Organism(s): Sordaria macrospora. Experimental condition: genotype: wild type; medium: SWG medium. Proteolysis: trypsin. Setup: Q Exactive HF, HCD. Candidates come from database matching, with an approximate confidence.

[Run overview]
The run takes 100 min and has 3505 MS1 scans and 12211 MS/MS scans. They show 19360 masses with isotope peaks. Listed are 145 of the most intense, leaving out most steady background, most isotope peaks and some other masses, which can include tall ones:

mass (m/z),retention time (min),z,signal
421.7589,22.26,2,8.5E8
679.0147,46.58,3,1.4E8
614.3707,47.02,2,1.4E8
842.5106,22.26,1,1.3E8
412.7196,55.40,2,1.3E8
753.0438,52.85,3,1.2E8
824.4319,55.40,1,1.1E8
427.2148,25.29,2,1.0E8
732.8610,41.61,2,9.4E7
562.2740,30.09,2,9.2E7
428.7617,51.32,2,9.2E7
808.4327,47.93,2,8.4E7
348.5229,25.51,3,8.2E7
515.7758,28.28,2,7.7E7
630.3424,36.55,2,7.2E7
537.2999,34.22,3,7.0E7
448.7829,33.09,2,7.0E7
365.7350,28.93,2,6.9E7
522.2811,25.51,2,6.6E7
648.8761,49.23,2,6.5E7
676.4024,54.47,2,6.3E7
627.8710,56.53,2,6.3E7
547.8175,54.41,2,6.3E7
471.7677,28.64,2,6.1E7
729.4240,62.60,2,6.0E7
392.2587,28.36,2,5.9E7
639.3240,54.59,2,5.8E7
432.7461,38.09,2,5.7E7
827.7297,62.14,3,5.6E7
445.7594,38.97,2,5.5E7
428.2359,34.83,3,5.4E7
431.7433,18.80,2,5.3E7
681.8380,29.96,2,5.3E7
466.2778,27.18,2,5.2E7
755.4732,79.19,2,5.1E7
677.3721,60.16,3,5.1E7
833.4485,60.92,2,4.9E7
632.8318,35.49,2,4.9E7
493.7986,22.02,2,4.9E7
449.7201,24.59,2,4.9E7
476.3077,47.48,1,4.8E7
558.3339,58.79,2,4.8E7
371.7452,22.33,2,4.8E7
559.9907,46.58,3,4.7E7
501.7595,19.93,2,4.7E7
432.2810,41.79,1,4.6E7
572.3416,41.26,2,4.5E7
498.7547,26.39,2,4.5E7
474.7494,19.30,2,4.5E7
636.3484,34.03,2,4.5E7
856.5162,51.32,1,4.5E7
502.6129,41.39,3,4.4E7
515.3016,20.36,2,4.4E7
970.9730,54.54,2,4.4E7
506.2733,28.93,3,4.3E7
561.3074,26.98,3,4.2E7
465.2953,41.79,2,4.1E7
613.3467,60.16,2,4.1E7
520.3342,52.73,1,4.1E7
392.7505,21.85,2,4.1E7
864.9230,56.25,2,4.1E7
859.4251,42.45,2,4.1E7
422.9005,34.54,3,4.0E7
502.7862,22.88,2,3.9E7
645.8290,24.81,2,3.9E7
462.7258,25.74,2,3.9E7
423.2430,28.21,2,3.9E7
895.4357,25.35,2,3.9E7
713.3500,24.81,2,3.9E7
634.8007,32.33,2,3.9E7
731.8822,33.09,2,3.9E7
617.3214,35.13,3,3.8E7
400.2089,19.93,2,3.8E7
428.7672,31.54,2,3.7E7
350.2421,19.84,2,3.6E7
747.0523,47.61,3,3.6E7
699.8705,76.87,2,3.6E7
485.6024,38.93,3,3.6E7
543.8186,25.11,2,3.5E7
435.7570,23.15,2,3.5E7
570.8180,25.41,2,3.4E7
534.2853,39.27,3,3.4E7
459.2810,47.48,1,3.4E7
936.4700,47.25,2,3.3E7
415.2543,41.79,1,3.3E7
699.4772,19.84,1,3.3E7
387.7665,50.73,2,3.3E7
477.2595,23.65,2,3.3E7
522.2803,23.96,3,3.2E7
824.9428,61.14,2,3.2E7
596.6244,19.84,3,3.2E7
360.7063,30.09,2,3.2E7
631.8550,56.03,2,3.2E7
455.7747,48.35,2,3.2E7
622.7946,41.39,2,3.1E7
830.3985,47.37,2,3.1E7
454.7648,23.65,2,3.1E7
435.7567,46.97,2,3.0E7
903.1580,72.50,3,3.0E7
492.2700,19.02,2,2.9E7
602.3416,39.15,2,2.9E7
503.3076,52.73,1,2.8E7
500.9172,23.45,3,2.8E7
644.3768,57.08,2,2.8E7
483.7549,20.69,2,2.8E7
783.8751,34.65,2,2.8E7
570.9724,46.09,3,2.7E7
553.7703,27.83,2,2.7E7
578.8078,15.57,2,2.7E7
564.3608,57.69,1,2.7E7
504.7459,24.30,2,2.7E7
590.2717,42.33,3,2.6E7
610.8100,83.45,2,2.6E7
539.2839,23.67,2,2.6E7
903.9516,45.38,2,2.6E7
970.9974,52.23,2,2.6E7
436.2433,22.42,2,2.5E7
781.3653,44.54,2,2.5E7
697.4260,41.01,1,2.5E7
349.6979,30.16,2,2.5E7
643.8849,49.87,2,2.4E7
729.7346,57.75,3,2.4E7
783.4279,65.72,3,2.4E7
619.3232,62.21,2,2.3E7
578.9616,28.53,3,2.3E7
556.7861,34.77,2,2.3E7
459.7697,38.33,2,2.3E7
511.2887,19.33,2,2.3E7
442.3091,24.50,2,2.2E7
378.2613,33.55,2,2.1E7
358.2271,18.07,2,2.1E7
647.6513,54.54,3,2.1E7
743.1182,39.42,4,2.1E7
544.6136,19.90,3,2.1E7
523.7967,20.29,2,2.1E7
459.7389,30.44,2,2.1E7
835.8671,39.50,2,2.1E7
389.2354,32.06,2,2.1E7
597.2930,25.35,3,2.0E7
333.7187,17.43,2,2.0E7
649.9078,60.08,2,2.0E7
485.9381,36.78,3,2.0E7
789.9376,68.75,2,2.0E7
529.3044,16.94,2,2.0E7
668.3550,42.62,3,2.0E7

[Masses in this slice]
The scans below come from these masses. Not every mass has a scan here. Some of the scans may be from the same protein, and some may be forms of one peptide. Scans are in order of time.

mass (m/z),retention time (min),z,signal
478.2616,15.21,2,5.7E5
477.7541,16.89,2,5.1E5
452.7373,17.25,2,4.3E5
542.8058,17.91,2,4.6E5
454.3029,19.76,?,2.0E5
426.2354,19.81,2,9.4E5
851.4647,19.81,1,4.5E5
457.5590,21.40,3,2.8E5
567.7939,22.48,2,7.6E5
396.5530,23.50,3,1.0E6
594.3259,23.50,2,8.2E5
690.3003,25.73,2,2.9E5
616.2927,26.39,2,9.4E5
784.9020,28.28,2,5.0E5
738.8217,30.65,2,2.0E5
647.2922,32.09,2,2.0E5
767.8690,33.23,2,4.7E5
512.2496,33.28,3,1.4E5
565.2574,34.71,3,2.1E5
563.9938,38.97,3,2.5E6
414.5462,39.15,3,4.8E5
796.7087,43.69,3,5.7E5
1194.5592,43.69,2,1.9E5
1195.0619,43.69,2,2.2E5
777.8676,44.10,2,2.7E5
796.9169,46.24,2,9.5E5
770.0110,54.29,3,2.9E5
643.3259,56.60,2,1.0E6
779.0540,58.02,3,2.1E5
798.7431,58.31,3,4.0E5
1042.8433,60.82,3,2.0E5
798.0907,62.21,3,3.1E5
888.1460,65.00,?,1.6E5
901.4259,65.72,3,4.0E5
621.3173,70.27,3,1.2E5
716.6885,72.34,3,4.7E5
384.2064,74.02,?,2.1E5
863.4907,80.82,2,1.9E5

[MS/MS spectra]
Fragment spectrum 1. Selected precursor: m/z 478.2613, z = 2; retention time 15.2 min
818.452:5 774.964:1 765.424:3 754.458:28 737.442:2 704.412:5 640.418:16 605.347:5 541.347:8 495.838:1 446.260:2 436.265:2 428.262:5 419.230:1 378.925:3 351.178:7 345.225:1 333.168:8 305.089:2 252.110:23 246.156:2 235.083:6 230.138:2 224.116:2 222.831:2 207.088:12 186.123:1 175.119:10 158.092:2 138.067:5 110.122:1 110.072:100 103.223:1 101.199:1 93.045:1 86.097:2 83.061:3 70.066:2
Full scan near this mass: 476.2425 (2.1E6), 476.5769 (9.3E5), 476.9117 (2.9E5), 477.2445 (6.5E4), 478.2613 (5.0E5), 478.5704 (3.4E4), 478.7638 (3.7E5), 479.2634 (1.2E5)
Fragment matches:
immonium L/I	86.10
immonium H	110.07
y1-NH3	158.09
y1	175.12
a2	224.12
b2-NH3	235.08
y2	246.16
b2	252.11
b3-H2O	333.17
y3	345.23
b3	351.18
y4-CH4SO	428.26
p-CH4SO++	446.26
y5-CH4SO	541.35
y5	605.35
y6-CH4SO	640.42
y6	704.41
y7-CH4SO	754.46
y7	818.45
Possible sequences:
1. HNVIM(+15.99)VAR (0.99)
From: Uncharacterized protein (SMACR_05462, A0A8S8ZMA1)

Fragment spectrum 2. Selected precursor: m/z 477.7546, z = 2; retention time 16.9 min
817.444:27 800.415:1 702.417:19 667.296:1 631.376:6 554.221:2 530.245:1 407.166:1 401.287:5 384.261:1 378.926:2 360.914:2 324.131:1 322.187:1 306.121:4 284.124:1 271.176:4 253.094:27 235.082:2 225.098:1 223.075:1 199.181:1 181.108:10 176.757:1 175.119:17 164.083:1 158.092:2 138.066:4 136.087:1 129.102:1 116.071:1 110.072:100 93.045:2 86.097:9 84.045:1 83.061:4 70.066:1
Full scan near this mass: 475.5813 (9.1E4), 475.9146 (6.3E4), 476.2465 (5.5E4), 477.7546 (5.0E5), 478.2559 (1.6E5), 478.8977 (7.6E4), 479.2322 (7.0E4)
Fragment matches:
immonium E-H2O	84.05
immonium L/I	86.10
immonium H	110.07
y1-NH3	158.09
y1	175.12
a2	225.10
b2-H2O	235.08
b2	253.09
y2-NH3	271.18
b3-H2O	306.12
b3	324.13
y3-NH3	384.26
y3	401.29
b4-H2O	407.17
b5	554.22
y5	631.38
b6	667.30
y6	702.42
y7-NH3	800.42
y7	817.44
Possible sequences:
1. HDATELIR (0.99)
From: S-formylglutathione hydrolase (SMACR_02251, A0A8S8ZJR2)

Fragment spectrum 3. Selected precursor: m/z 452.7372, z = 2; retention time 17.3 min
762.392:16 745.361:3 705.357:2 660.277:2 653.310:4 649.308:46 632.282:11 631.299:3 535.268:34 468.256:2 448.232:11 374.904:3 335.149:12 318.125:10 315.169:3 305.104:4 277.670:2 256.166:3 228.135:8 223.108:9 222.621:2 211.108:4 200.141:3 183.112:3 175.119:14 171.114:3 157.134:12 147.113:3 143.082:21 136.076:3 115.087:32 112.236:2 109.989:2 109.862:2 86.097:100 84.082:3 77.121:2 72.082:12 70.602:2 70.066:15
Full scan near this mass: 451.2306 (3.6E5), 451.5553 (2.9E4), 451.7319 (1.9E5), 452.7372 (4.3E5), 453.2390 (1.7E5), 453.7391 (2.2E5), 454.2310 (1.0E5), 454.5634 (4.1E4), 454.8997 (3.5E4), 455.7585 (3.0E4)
Fragment matches:
immonium L/I	86.10
a2	115.09
b2	143.08
y1	175.12
internal-LN-CO	200.14
internal-LN	228.14
b3	256.17
internal-LNS	315.17
y2-NH3	318.13
y2	335.15
y3	448.23
y4	535.27
y5-H2O	631.30
y5-NH3	632.28
y5	649.31
y6-NH3	745.36
y6	762.39
Possible sequences:
1. AALNSIC(+57.02)R (0.99)
From: Uncharacterized protein (SMACR_05462, A0A8S8ZMA1)

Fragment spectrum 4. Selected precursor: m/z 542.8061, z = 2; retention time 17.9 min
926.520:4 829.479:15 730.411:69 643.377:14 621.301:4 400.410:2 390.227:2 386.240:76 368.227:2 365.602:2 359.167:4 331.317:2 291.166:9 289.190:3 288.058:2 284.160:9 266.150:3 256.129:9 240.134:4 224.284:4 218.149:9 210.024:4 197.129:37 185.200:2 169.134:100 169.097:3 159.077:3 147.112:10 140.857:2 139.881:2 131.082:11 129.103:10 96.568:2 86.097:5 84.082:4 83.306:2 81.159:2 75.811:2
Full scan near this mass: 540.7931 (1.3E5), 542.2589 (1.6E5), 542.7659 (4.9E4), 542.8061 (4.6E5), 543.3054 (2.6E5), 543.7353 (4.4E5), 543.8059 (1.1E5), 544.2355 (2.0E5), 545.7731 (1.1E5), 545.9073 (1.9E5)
Fragment matches:
immonium K-NH3	84.08
immonium L/I	86.10
y1-H2O	129.10
a2	131.08
y1	147.11
b2	159.08
internal-AP	169.10
internal-PV-CO	169.13
internal-PV	197.13
y2	218.15
internal-PAA	240.13
b3	256.13
internal-PVS-H2O	266.15
internal-PVS	284.16
y3	289.19
y4-H2O	368.23
y4	386.24
y7	643.38
y8	730.41
y9	829.48
y10	926.52
Possible sequences:
1. SAPVSGSIPAAK (0.99)
From: Arginine biosynthesis bifunctional protein ArgJ, mitochondrial (SMACR_03990, A0A8S8ZZZ4)

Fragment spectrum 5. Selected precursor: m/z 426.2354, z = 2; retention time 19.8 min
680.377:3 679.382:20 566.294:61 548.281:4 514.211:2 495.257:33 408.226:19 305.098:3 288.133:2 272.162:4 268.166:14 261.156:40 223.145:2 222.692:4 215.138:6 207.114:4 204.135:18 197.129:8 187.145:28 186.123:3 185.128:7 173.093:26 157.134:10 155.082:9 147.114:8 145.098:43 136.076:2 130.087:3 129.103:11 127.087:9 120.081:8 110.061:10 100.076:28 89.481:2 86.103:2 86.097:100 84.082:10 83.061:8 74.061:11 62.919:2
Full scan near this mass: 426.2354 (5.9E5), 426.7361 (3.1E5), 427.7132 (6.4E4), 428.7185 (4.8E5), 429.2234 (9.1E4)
Fragment matches:
immonium T	74.06
immonium K-NH3	84.08
immonium L/I	86.10
immonium F	120.08
y1-H2O	129.10
y1-NH3	130.09
a2	145.10
y1	147.11
b2-H2O	155.08
internal-IA-CO	157.13
b2	173.09
internal-IA	185.13
y2-H2O	186.12
internal-TI-CO	187.15
internal-TI-H2O	197.13
y2	204.14
internal-TI	215.14
y3	261.16
b3-H2O	268.17
internal-IAS	272.16
y4	408.23
y5	495.26
y6-H2O	548.28
y6	566.29
y7	679.38
Possible sequences:
1. ATIASFGGK (0.99)
From: S-formylglutathione hydrolase (SMACR_02251, A0A8S8ZJR2)

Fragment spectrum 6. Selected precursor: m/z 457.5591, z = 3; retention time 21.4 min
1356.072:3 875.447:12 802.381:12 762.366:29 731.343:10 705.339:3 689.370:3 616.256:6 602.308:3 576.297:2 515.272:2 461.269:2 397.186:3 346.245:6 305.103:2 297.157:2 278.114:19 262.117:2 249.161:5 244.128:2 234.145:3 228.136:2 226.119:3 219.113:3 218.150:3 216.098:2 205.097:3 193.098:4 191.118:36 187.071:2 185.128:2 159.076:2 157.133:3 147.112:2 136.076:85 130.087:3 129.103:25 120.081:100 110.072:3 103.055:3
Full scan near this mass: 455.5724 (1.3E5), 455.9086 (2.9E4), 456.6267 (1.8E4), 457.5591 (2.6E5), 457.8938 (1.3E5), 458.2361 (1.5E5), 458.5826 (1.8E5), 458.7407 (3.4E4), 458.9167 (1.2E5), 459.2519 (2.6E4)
Fragment matches:
immonium F	120.08
y1-H2O	129.10
y1-NH3	130.09
immonium Y	136.08
y1	147.11
internal-GE-CO	159.08
internal-GE	187.07
a2	191.12
internal-FG	205.10
y2	218.15
b2	219.11
internal-DK	244.13
internal-FGG	262.12
internal-GGY	278.11
y3	346.25
y4	461.27
y5	576.30
y6	705.34
y7	762.37
y8	875.45
Possible sequences:
1. AFGGYLGEDDKAK (0.99)
From: S-formylglutathione hydrolase (SMACR_02251, A0A8S8ZJR2)

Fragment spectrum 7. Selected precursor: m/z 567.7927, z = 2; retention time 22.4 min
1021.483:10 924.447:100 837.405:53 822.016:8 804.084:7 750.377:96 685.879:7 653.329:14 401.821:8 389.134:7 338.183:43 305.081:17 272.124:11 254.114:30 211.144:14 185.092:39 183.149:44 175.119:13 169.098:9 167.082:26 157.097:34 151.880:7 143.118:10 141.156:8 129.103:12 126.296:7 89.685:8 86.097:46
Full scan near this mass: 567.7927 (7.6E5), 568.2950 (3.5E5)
Fragment matches:
immonium L/I	86.10
internal-PS-CO	157.10
internal-PS-H2O	167.08
y1	175.12
a2	183.15
internal-PS	185.09
b2	211.14
internal-PSS-H2O	254.11
internal-PSS	272.12
y2	338.18
y5	653.33
y6	750.38
y7	837.41
y8	924.45
y9	1021.48
Possible sequences:
1. LPSSPSVEYR (0.99)
From: Arginine biosynthesis bifunctional protein ArgJ, mitochondrial (SMACR_03990, A0A8S8ZZZ4)

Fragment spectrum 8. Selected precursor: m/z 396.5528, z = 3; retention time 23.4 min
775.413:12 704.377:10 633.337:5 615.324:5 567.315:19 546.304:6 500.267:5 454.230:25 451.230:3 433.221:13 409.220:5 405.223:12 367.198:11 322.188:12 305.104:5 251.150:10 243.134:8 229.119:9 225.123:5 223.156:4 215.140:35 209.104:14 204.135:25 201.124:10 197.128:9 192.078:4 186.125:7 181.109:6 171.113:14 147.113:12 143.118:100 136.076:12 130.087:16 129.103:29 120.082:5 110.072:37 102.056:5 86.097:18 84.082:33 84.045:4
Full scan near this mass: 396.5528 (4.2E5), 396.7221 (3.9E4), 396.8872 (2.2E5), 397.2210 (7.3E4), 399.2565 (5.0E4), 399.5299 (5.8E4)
Fragment matches:
immonium E-H2O	84.05
immonium K-NH3	84.08
immonium L/I	86.10
immonium E	102.06
immonium H	110.07
y1-H2O	129.10
y1-NH3	130.09
immonium Y	136.08
a2	143.12
y1	147.11
b2	171.11
internal-AH-CO	181.11
y2-H2O	186.13
internal-LS	201.12
y2	204.14
internal-AH	209.10
internal-EL-CO	215.14
internal-HL-CO	223.16
internal-EL-H2O	225.12
internal-VE	229.12
internal-EL	243.13
internal-HL	251.15
internal-LAH	322.19
y3	367.20
internal-AHLS	409.22
internal-ELAH	451.23
y4	454.23
y9-H2O++	500.27
y5	567.32
y6	704.38
y7	775.41
Possible sequences:
1. AVELAHLSYGK (0.99)
From: Uncharacterized protein (SMACR_05462, A0A8S8ZMA1)

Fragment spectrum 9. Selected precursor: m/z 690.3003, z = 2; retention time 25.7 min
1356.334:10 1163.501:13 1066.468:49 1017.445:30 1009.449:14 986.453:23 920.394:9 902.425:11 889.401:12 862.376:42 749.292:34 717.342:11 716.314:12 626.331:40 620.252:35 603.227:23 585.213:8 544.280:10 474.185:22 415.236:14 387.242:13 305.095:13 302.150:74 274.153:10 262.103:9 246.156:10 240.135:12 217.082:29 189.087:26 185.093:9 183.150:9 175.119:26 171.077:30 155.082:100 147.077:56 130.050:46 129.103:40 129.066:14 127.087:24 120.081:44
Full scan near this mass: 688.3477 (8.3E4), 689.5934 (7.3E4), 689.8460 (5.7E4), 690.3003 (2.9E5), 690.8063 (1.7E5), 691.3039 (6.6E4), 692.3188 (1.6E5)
Fragment matches:
immonium F	120.08
internal-PG-CO	127.09
y1-H2O	129.07
y1-NH3	130.05
y1	147.08
internal-PG	155.08
a2	189.09
b2	217.08
y2	262.10
internal-PGF	302.15
internal-PGFL	415.24
internal-KDDD	474.19
internal-PGFLE	544.28
y5-NH3	603.23
y5	620.25
y6	749.29
y7	862.38
b9-NH3	986.45
y8	1009.45
y9	1066.47
Possible sequences:
1. TDPGFLEKDDDQ (0.99)
From: Hikeshi-like domain-containing protein (SMACR_03805, A0A8S9A0E3)

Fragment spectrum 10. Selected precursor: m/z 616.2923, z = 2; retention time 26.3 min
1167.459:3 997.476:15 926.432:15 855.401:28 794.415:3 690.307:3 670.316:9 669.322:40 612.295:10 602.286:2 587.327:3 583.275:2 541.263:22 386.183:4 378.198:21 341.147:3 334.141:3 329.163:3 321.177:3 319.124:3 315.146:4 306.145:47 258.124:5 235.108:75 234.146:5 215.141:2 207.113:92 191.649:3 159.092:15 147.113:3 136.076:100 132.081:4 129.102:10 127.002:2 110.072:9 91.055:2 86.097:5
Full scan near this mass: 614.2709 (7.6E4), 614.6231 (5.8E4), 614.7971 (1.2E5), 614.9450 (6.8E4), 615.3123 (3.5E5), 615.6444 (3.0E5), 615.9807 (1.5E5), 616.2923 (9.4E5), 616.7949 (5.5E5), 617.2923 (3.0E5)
Fragment matches:
y1-H2O	129.10
immonium Y	136.08
y1	147.11
immonium W	159.09
a2	207.11
y2	234.15
b2	235.11
internal-AW	258.12
b3	306.15
internal-AWG	315.15
y3	321.18
internal-AAW	329.16
y4	378.20
internal-AAWG	386.18
y5	541.26
y6	612.30
y7	669.32
y8	855.40
y9	926.43
y10	997.48
Possible sequences:
1. AYAAWGAYGSSK (0.99)
From: Uncharacterized protein (SMACR_05462, A0A8S8ZMA1)

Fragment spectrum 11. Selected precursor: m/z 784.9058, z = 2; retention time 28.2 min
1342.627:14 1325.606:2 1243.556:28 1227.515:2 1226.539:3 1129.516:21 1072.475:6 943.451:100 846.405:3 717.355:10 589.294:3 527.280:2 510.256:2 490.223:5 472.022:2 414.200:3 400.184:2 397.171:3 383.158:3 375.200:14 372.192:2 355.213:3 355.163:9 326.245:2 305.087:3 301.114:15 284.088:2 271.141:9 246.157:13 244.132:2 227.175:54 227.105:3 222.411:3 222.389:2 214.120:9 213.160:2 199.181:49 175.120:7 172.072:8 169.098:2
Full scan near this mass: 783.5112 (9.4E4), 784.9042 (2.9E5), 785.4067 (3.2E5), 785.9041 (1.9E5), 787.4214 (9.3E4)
Fragment matches:
internal-NG	172.07
y1	175.12
a2	199.18
internal-LV	213.16
internal-VN	214.12
internal-EP	227.11
b2	227.18
y2	246.16
internal-VNG	271.14
internal-NGE	301.11
b3	326.25
internal-PEQ	355.16
y3	375.20
internal-VNGE	400.18
y4	490.22
y5	589.29
y6	717.36
y7	846.41
y8	943.45
y10	1129.52
y11-NH3	1226.54
y11	1243.56
y12-NH3	1325.61
y12	1342.63
Possible sequences:
1. LLVNGEPEQVDEAR (0.99)
From: Arginine biosynthesis bifunctional protein ArgJ, mitochondrial (SMACR_03990, A0A8S8ZZZ4)

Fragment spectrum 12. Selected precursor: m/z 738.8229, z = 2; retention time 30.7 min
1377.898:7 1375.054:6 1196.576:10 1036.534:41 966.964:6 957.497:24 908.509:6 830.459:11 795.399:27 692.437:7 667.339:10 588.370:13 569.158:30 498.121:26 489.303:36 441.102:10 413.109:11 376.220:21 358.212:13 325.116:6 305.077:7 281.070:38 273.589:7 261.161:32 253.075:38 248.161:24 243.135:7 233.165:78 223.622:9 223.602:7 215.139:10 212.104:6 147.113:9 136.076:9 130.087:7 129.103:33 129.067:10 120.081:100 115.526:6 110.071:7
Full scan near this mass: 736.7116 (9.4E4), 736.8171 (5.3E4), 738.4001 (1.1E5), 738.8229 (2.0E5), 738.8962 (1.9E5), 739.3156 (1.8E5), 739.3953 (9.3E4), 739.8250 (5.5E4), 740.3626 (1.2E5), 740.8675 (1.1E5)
Fragment matches:
immonium H	110.07
immonium Y	136.08
a2	253.08
b2	281.07
y3-NH3	358.21
a3	413.11
b3	441.10
b4	498.12
b5	569.16
y5	667.34
y6	795.40
y9	1036.53
y10	1196.58
Possible sequences:
1. C(+39.99)HC(+57.02)GAIQYELSR (0.75)
From: CENP-V/GFA domain-containing protein (SMACR_07608, A0A8S8ZZB8), if the peptide is right

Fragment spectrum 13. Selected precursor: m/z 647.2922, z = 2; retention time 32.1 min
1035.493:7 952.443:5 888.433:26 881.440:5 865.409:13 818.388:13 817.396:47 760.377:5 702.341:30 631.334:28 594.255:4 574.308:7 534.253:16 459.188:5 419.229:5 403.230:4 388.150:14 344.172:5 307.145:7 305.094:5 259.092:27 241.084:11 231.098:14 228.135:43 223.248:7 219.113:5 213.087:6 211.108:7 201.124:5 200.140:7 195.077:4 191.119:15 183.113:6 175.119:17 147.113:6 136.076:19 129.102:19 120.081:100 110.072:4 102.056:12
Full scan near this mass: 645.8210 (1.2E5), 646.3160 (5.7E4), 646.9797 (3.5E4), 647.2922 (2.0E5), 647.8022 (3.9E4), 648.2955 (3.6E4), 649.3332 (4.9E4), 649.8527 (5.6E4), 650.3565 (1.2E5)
Fragment matches:
a1	102.06
immonium F	120.08
y1	175.12
internal-FA-CO	191.12
internal-FA	219.11
a2	231.10
b2-H2O	241.08
b2	259.09
y2-NH3	344.17
b3-H2O	388.15
b4-H2O	459.19
y5	574.31
y6	631.33
y7	760.38
y8	817.40
y9	888.43
y10	1035.49
Possible sequences:
1. EEFAGEGGGVWR (0.90)
From: Molybdopterin synthase catalytic subunit (cnxH, A0A8S8ZLD8)

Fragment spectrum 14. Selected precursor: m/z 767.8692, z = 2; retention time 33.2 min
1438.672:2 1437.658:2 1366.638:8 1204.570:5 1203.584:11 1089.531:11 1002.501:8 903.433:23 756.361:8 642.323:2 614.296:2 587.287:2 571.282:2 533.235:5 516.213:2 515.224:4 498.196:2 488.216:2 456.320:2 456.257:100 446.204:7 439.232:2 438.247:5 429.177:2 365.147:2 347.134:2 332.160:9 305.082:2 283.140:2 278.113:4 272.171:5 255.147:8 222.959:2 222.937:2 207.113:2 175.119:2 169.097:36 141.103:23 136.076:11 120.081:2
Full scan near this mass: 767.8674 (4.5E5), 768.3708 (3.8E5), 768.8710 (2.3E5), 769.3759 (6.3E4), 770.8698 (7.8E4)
Fragment matches:
immonium F	120.08
immonium Y	136.08
a2	141.10
b2	169.10
y1	175.12
y2-NH3	255.15
y2	272.17
internal-YN	278.11
b3	332.16
internal-YNS-H2O	347.13
internal-YNS	365.15
b4-NH3	429.18
y4-H2O	438.25
y4-NH3	439.23
b4	446.20
y4	456.26
b5-H2O	515.22
b5-NH3	516.21
b5	533.24
y5	571.28
b6-H2O	614.30
y6	642.32
y7	756.36
y8	903.43
y9	1002.50
y10	1089.53
y11	1203.58
y12	1366.64
Possible sequences:
1. PAYNSVFNADPSPR (0.99)
From: Actin-related protein 2/3 complex subunit 3 (SMACR_05714, A0A8S8ZR74)

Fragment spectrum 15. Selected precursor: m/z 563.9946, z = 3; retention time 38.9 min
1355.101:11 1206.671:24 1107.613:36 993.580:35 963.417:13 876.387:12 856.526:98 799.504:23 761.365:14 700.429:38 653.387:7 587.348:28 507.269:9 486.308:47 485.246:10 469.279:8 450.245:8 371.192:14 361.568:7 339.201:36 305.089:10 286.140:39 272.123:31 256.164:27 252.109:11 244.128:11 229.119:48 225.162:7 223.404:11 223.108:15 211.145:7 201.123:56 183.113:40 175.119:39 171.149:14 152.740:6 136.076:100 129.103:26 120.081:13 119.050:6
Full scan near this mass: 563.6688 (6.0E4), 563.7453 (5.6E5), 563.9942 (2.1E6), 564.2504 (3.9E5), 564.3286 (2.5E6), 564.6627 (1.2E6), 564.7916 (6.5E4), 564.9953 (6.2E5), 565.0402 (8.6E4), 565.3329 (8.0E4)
Fragment matches:
y1	175.12
a2	201.12
internal-PI	211.15
b2	229.12
internal-NH	252.11
internal-GVV	256.16
internal-DGV	272.12
b3	286.14
internal-DGVV	371.19
internal-VVNH	450.25
y4-NH3	469.28
y4	486.31
y5	587.35
y12++	653.39
y6	700.43
y7	799.50
y8	856.53
y9	993.58
y10	1107.61
y11	1206.67
Possible sequences:
1. LDGVVVNHGVLTPITR (0.99)
From: Uncharacterized protein (SMACR_05462, A0A8S8ZMA1)

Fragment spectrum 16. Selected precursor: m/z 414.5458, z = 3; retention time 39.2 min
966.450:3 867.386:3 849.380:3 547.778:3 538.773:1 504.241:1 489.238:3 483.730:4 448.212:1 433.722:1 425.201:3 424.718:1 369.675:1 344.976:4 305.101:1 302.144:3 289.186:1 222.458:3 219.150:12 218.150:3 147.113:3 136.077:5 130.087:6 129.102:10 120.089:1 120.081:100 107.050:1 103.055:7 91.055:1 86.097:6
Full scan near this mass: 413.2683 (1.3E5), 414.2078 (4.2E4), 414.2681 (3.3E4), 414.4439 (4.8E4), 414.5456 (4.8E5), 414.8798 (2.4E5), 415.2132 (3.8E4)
Fragment matches:
immonium F	120.08
y1-H2O	129.10
y1-NH3	130.09
immonium Y	136.08
y1	147.11
y2	218.15
y3	289.19
Possible sequences:
1. GEYADAAKFAAK (0.20)
2. (+27.99)-REQQPEVAEK (0.10)

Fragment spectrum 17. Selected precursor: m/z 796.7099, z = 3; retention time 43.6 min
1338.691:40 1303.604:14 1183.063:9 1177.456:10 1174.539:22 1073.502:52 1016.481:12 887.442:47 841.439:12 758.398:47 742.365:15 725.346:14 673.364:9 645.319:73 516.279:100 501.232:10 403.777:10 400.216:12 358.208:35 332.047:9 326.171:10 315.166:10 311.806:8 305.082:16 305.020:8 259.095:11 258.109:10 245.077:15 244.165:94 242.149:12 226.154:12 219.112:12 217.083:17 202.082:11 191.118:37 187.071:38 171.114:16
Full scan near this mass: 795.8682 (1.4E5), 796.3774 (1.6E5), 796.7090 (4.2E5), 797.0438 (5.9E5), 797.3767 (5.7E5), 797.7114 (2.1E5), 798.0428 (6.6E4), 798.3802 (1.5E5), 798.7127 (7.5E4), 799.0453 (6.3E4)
Fragment matches:
b2	171.11
internal-GE	187.07
internal-SN	202.08
internal-ES	217.08
y2-H2O	226.15
b3	242.15
y2	244.17
internal-DE	245.08
internal-AGE	258.11
internal-SNL	315.17
y3	358.21
y5	516.28
y6	645.32
b8-NH3	725.35
b8	742.37
y7	758.40
b9	841.44
y8	887.44
y9	1016.48
y10	1073.50
y11	1174.54
y12	1303.60
Possible sequences:
1. GLAGESNLVDEETGEELEGTNPK (0.99)
From: CENP-V/GFA domain-containing protein (SMACR_07608, A0A8S8ZZB8)

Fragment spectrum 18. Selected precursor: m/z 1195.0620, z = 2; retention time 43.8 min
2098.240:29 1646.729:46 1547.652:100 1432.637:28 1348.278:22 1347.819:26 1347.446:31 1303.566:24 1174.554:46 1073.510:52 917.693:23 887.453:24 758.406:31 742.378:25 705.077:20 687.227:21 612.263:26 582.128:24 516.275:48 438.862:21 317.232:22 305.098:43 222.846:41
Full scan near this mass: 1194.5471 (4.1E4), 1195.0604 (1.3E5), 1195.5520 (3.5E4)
Fragment matches:
y5	516.28
b7-NH3	612.26
b8	742.38
y7	758.41
y8	887.45
y10	1073.51
y11	1174.55
y13	1432.64
y14	1547.65
y15	1646.73
Possible sequences:
1. GLAGESNLVDEETGEELEGTNPK as its M+1 isotope (0.90)
From: CENP-V/GFA domain-containing protein (SMACR_07608, A0A8S8ZZB8)

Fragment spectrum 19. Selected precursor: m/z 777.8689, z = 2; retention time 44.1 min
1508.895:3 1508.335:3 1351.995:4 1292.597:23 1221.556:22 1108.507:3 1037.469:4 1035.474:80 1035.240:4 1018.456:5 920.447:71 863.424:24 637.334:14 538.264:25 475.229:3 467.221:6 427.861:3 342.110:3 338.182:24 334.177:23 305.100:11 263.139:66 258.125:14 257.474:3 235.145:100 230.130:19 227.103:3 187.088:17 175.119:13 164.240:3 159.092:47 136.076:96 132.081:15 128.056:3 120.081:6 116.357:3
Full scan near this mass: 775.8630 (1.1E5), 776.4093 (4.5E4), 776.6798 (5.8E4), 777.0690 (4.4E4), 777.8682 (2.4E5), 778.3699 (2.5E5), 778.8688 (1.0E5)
Fragment matches:
immonium Y	136.08
immonium W	159.09
y1	175.12
internal-PE	227.10
internal-AW-CO	230.13
a2	235.15
internal-AW	258.13
b2	263.14
b3	334.18
y2	338.18
y3	467.22
y4	538.26
y5	637.33
y7	863.42
y8	920.45
y9-NH3	1018.46
y9	1035.47
y10	1221.56
y11	1292.60
Possible sequences:
1. YVAWN(+0.98)GPEVAEYR (0.99)
From: Uncharacterized protein (SMACR_05462, A0A8S8ZMA1)

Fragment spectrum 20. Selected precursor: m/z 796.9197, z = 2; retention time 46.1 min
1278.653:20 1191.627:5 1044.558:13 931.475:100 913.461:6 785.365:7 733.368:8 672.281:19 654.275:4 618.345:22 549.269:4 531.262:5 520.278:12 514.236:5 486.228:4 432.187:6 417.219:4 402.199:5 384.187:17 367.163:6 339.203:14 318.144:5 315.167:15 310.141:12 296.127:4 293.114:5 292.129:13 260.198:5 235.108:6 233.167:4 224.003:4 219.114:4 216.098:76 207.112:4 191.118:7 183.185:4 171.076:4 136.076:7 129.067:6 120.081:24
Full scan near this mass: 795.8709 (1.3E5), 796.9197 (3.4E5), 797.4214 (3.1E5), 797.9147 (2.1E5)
Fragment matches:
immonium F	120.08
internal-SF-CO	207.11
b2	216.10
internal-SF	235.11
y2	260.20
b3	315.17
b4-H2O	384.19
b4	402.20
b5-H2O	531.26
b5	549.27
y6	618.35
y7	733.37
y9-H2O	913.46
y9	931.48
y10	1044.56
y11	1191.63
y12	1278.65
Possible sequences:
1. TNVSFIPTDGTAELK (0.90)
From: Arginine biosynthesis bifunctional protein ArgJ, mitochondrial (SMACR_03990, A0A8S8ZZZ4)

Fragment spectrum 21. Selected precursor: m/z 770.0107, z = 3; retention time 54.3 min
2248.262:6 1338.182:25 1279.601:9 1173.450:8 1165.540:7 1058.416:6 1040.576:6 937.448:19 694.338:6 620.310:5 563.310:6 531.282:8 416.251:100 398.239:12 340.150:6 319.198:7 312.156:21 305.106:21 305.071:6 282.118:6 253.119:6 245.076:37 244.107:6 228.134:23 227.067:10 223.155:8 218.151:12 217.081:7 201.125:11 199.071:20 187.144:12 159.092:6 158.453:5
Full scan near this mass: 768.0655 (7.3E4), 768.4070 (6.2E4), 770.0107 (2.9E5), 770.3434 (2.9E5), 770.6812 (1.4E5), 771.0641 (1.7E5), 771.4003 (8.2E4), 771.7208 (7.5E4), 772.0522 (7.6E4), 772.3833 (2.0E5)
Fragment matches:
immonium W	159.09
y2-NH3	201.13
a2	217.08
y2	218.15
b2-H2O	227.07
internal-IN	228.13
internal-GW	244.11
b2	245.08
y3	319.20
b3-H2O	340.15
y4-H2O	398.24
y4	416.25
y5	531.28
y6	694.34
y8	937.45
y10	1165.54
y11	1279.60
Possible sequences:
1. EDINFTN(+0.98)GHNDLGWYDPTAK (0.70)
2. EDIN(+0.98)FTNGHNDLGWYDPTAK (0.15)
From: CENP-V/GFA domain-containing protein (SMACR_07608, A0A8S8ZZB8)

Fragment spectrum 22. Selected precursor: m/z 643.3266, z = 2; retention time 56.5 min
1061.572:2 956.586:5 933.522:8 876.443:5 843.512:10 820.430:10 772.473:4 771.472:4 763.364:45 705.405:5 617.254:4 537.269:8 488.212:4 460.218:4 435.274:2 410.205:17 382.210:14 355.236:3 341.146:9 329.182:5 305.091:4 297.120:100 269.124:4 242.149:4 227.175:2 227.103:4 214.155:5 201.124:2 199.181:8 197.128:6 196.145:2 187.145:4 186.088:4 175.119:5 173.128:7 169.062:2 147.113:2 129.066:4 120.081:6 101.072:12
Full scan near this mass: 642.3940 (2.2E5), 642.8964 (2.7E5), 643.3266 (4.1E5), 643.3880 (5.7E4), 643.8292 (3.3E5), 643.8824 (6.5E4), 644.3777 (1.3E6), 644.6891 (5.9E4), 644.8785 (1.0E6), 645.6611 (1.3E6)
Fragment matches:
immonium Q	101.07
immonium F	120.08
y1	147.11
b2	169.06
internal-GQ	186.09
internal-LL-CO	199.18
internal-QL-CO	214.16
internal-PE	227.10
internal-LL	227.18
internal-QL	242.15
a3	269.12
b3	297.12
internal-PEN	341.15
internal-QLL	355.24
a4	382.21
b4	410.21
internal-PENF	488.21
y4	537.27
internal-PENFE	617.25
y6	763.36
y7	876.44
Possible sequences:
1. (-17.03)-QGQLLPENFEK (0.99)
From: S-formylglutathione hydrolase (SMACR_02251, A0A8S8ZJR2)

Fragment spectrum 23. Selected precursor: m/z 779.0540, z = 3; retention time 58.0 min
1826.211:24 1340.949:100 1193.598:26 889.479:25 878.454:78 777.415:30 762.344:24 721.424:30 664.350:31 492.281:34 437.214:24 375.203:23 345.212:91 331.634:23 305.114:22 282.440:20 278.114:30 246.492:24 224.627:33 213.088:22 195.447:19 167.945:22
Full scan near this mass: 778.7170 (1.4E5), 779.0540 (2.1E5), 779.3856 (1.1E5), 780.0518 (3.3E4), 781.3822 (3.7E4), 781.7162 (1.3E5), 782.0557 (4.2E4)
Fragment matches:
b2	278.11
y3	345.21
y4	492.28
y7	777.42
y8	878.45
y11	1193.60
Possible sequences:
1. YNTAAEYTQVSDITAVDFPTK as its M+1 isotope (0.90)
From: NADH:ubiquinone oxidoreductase 30kDa subunit domain-containing protein (SMACR_00656, A0A8S8ZT10)

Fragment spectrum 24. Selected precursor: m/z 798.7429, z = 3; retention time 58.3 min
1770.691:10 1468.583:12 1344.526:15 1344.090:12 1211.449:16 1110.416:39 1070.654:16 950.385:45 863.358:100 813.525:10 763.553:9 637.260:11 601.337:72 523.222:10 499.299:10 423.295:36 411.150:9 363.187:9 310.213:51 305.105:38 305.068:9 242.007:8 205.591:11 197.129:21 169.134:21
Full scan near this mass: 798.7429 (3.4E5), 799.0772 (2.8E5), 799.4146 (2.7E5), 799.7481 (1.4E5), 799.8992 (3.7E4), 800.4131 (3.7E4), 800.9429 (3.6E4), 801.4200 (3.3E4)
Fragment matches:
internal-VP-CO	169.13
internal-VP	197.13
internal-PVL	310.21
y3	363.19
internal-PVLI	423.30
y4	523.22
y5	637.26
b7	813.53
y7	863.36
y8	950.39
b10	1070.65
y9	1110.42
y10	1211.45
y13	1468.58
Possible sequences:
1. KVPVLIYLSGLTC(+57.02)SPENC(+57.02)SEK (0.99)
From: S-formylglutathione hydrolase (SMACR_02251, A0A8S8ZJR2)

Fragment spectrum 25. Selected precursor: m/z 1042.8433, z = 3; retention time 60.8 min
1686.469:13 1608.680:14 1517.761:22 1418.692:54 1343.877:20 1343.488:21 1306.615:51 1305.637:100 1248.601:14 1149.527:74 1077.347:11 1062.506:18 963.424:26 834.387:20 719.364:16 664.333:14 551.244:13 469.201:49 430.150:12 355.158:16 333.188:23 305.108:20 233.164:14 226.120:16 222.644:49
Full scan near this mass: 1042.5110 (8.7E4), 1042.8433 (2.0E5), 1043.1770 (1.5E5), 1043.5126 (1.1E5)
Fragment matches:
y3	333.19
internal-PQE	355.16
internal-PQEN	469.20
y7	719.36
y8	834.39
y9	963.42
y10	1062.51
y11	1149.53
y12	1248.60
y13	1305.64
y14	1418.69
y15	1517.76
b19	1608.68
Possible sequences:
1. VGPGSTGGGGAN(+0.98)GAPQENVVIGVSVEDAESVASR as its M+1 isotope (0.65)
2. VGPGSTGGGGANGAPQENVVIGVSVEDAESVASR as its M+2 isotope (0.10)
3. VGPGSTGGGGANGAPQEN(+0.98)VVIGVSVEDAESVASR as its M+1 isotope (0.10)
From: Hikeshi-like domain-containing protein (SMACR_03805, A0A8S9A0E3)

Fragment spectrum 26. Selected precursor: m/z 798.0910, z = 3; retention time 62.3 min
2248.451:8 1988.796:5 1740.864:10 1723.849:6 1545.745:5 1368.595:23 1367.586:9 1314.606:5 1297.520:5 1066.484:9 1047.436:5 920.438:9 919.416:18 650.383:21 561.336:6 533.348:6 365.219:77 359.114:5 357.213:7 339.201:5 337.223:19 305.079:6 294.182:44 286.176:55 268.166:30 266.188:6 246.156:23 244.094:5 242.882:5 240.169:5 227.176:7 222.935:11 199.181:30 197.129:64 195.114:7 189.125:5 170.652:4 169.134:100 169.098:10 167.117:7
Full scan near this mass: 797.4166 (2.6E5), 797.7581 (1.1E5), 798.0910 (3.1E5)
Fragment matches:
y2	189.13
b2	244.09
y3-H2O	268.17
y3	286.18
y4-H2O	339.20
y4	357.21
b3	359.11
y7	650.38
b10-NH3	1047.44
b13-NH3	1314.61
b18-NH3	1723.85
b18	1740.86
Possible sequences:
1. QDDLNVNHAGPGLAAAPVPPVAPVA as its M+2 isotope (0.85)
From: CCHC-type domain-containing protein (SMACR_07647, A0A8S8ZY21)

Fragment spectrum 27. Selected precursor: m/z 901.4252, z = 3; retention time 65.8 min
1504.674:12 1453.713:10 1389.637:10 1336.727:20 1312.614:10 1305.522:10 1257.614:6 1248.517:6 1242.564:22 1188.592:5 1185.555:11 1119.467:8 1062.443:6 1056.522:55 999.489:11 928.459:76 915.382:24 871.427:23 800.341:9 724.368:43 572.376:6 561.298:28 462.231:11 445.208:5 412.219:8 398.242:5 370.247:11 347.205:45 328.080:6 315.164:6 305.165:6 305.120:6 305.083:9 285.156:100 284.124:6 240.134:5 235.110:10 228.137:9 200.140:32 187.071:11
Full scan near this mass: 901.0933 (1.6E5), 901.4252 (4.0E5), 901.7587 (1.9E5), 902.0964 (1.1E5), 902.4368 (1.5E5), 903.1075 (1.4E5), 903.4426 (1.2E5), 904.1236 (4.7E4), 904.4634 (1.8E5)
Fragment matches:
internal-GE	187.07
internal-LN-CO	200.14
internal-LN	228.14
internal-PGE	284.12
b3	285.16
internal-GEK	315.16
y3	347.21
a4	370.25
b4	398.24
internal-PGEK	412.22
y4-NH3	445.21
y4	462.23
y5	561.30
y6	724.37
y7	871.43
y8	928.46
y9	999.49
y10	1056.52
y11	1185.56
y12	1242.56
b12	1312.61
y13	1389.64
y14	1504.67
Possible sequences:
1. GLNLPGEKDSWDFGEGAGFYVDATR as its M+1 isotope (0.99)
From: S-formylglutathione hydrolase (SMACR_02251, A0A8S8ZJR2)

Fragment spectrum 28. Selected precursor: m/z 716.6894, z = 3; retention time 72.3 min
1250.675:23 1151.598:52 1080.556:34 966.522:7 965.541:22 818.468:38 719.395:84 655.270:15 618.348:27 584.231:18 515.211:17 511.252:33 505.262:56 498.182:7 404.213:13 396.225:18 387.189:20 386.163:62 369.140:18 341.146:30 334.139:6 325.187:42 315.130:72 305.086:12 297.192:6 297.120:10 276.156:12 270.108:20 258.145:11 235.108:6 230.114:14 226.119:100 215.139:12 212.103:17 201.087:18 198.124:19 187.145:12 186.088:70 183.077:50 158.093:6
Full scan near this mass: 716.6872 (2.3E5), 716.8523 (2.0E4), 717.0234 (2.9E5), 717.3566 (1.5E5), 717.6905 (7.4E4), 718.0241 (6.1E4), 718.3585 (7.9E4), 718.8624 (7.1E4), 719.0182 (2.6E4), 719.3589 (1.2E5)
Fragment matches:
internal-AN-CO	158.09
b2-H2O	183.08
internal-AN	186.09
internal-TL-CO	187.15
internal-PQ-CO	198.12
b2	201.09
internal-TQ-H2O	212.10
internal-TL	215.14
internal-PQ	226.12
internal-TQ	230.11
y2-H2O	258.15
y2	276.16
b3-H2O	297.12
b3	315.13
internal-PQV	325.19
internal-ADF	334.14
b4-NH3	369.14
b4	386.16
y3-NH3	387.19
internal-APQV	396.23
y3	404.21
b5-NH3	498.18
y4	505.26
internal-PQVAD	511.25
b5	515.21
b6-H2O	584.23
y5	618.35
b7-H2O	655.27
y6	719.40
y7	818.47
y8	965.54
y9	1080.56
y10	1151.60
y11	1250.68
Possible sequences:
1. (+42.01)-SANAESAPQVADFVTLTQEK (0.99)
From: adenine phosphoribosyltransferase (SMACR_04987, A0A8S8ZF45)

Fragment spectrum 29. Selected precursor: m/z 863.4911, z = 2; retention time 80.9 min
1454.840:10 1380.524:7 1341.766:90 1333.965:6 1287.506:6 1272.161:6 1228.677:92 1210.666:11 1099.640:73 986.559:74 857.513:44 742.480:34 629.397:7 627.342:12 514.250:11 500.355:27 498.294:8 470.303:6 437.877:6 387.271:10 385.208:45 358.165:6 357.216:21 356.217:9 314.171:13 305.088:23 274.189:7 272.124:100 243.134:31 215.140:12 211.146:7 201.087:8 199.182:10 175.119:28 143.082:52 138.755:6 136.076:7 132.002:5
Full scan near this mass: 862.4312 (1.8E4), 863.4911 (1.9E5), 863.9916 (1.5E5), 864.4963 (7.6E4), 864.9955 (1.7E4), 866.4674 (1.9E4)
Fragment matches:
b2	143.08
y1	175.12
internal-AE	201.09
internal-EI-CO	215.14
internal-EI	243.13
b3	272.12
y2	274.19
internal-AEI	314.17
internal-EIL	356.22
a4	357.22
b4	385.21
y3	387.27
b5	498.29
y4	500.36
b6	627.34
y5	629.40
y6	742.48
y7	857.51
y8	986.56
y9	1099.64
y10-H2O	1210.67
y10	1228.68
y11	1341.77
y12	1454.84
Possible sequences:
1. AAEILELEDLEILVR (0.99)
From: Arginine biosynthesis bifunctional protein ArgJ, mitochondrial (SMACR_03990, A0A8S8ZZZ4)

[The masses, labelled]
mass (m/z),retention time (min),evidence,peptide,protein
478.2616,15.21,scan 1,HNVIM(+15.99)VAR,Uncharacterized protein (A0A8S8ZMA1)
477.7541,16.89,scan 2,HDATELIR,S-formylglutathione hydrolase (A0A8S8ZJR2)
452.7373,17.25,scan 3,AALNSIC(+57.02)R,Uncharacterized protein (A0A8S8ZMA1)
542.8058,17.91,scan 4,SAPVSGSIPAAK,"Arginine biosynthesis bifunctional protein ArgJ, mitochondrial (A0A8S8ZZZ4)"
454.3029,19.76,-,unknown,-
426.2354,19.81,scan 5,ATIASFGGK,S-formylglutathione hydrolase (A0A8S8ZJR2)
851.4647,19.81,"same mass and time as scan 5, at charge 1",ATIASFGGK,S-formylglutathione hydrolase (A0A8S8ZJR2)
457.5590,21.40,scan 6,AFGGYLGEDDKAK,S-formylglutathione hydrolase (A0A8S8ZJR2)
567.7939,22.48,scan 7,LPSSPSVEYR,"Arginine biosynthesis bifunctional protein ArgJ, mitochondrial (A0A8S8ZZZ4)"
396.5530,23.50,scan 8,AVELAHLSYGK,Uncharacterized protein (A0A8S8ZMA1)
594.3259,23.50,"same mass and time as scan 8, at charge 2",AVELAHLSYGK,Uncharacterized protein (A0A8S8ZMA1)
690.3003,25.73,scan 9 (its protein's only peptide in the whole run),TDPGFLEKDDDQ,Hikeshi-like domain-containing protein (A0A8S9A0E3) (rests on one peptide)
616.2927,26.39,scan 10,AYAAWGAYGSSK,Uncharacterized protein (A0A8S8ZMA1)
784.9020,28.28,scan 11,LLVNGEPEQVDEAR,"Arginine biosynthesis bifunctional protein ArgJ, mitochondrial (A0A8S8ZZZ4)"
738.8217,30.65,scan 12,C(+39.99)HC(+57.02)GAIQYELSR (uncertain),"CENP-V/GFA domain-containing protein (A0A8S8ZZB8), if the peptide is right"
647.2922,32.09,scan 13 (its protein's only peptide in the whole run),EEFAGEGGGVWR,cnxH (rests on one peptide)
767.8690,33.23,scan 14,PAYNSVFNADPSPR,Actin-related protein 2/3 complex subunit 3 (A0A8S8ZR74)
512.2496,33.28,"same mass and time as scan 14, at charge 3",PAYNSVFNADPSPR,Actin-related protein 2/3 complex subunit 3 (A0A8S8ZR74)
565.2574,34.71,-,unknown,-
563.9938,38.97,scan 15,LDGVVVNHGVLTPITR,Uncharacterized protein (A0A8S8ZMA1)
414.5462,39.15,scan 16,GEYADAAKFAAK (only a guess),-
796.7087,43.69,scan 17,GLAGESNLVDEETGEELEGTNPK,CENP-V/GFA domain-containing protein (A0A8S8ZZB8)
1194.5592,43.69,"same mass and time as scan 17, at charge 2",GLAGESNLVDEETGEELEGTNPK,CENP-V/GFA domain-containing protein (A0A8S8ZZB8)
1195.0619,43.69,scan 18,GLAGESNLVDEETGEELEGTNPK as its M+1 isotope,CENP-V/GFA domain-containing protein (A0A8S8ZZB8)
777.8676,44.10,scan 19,YVAWN(+0.98)GPEVAEYR,Uncharacterized protein (A0A8S8ZMA1)
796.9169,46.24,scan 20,TNVSFIPTDGTAELK,"Arginine biosynthesis bifunctional protein ArgJ, mitochondrial (A0A8S8ZZZ4)"
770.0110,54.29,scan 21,EDINFTN(+0.98)GHNDLGWYDPTAK (uncertain),CENP-V/GFA domain-containing protein (A0A8S8ZZB8)
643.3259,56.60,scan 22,(-17.03)-QGQLLPENFEK,S-formylglutathione hydrolase (A0A8S8ZJR2)
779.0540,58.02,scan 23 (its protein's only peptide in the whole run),YNTAAEYTQVSDITAVDFPTK as its M+1 isotope,NADH:ubiquinone oxidoreductase 30kDa subunit domain-containing protein (A0A8S8ZT10) (rests on one peptide)
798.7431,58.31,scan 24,KVPVLIYLSGLTC(+57.02)SPENC(+57.02)SEK,S-formylglutathione hydrolase (A0A8S8ZJR2)
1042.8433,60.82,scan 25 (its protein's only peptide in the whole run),VGPGSTGGGGAN(+0.98)GAPQENVVIGVSVEDAESVASR as its M+1 isotope (uncertain),Hikeshi-like domain-containing protein (A0A8S9A0E3) (rests on one peptide)
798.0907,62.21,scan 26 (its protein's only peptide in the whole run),QDDLNVNHAGPGLAAAPVPPVAPVA as its M+2 isotope,CCHC-type domain-containing protein (A0A8S8ZY21) (rests on one peptide)
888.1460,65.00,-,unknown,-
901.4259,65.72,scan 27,GLNLPGEKDSWDFGEGAGFYVDATR as its M+1 isotope,S-formylglutathione hydrolase (A0A8S8ZJR2)
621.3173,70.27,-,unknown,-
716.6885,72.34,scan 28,(+42.01)-SANAESAPQVADFVTLTQEK,adenine phosphoribosyltransferase (A0A8S8ZF45)
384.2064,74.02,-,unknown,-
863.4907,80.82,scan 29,AAEILELEDLEILVR,"Arginine biosynthesis bifunctional protein ArgJ, mitochondrial (A0A8S8ZZZ4)"

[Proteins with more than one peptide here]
- Scans 1, 3, 8, 10, 15 and 19: 6 peptides of Uncharacterized protein (SMACR_05462, A0A8S8ZMA1). These scans cover residues 131-138, 170-196, 245-264 and 341-353 of its 356 residues.
- Scans 2, 5, 6, 22, 24 and 27: 6 peptides of S-formylglutathione hydrolase (SMACR_02251, A0A8S8ZJR2). These scans cover residues 106-114, 147-167, 190-214, 295-307, 314-321 and 346-356 of its 399 residues.
- Scans 4, 7, 11, 20 and 29: 5 peptides of Arginine biosynthesis bifunctional protein ArgJ, mitochondrial (SMACR_03990, A0A8S8ZZZ4). These scans cover residues 32-43, 213-222 and 398-441 of its 469 residues.
- Scans 9 and 25: 2 peptides of Hikeshi-like domain-containing protein (SMACR_03805, A0A8S9A0E3). These scans cover residues 99-132 and 218-229 of its 229 residues.
- Scans 17, 18 and 21: 2 peptides of CENP-V/GFA domain-containing protein (SMACR_07608, A0A8S8ZZB8). These scans cover residues 99-118 and 188-210 of its 229 residues. Scan 12 may belong here too.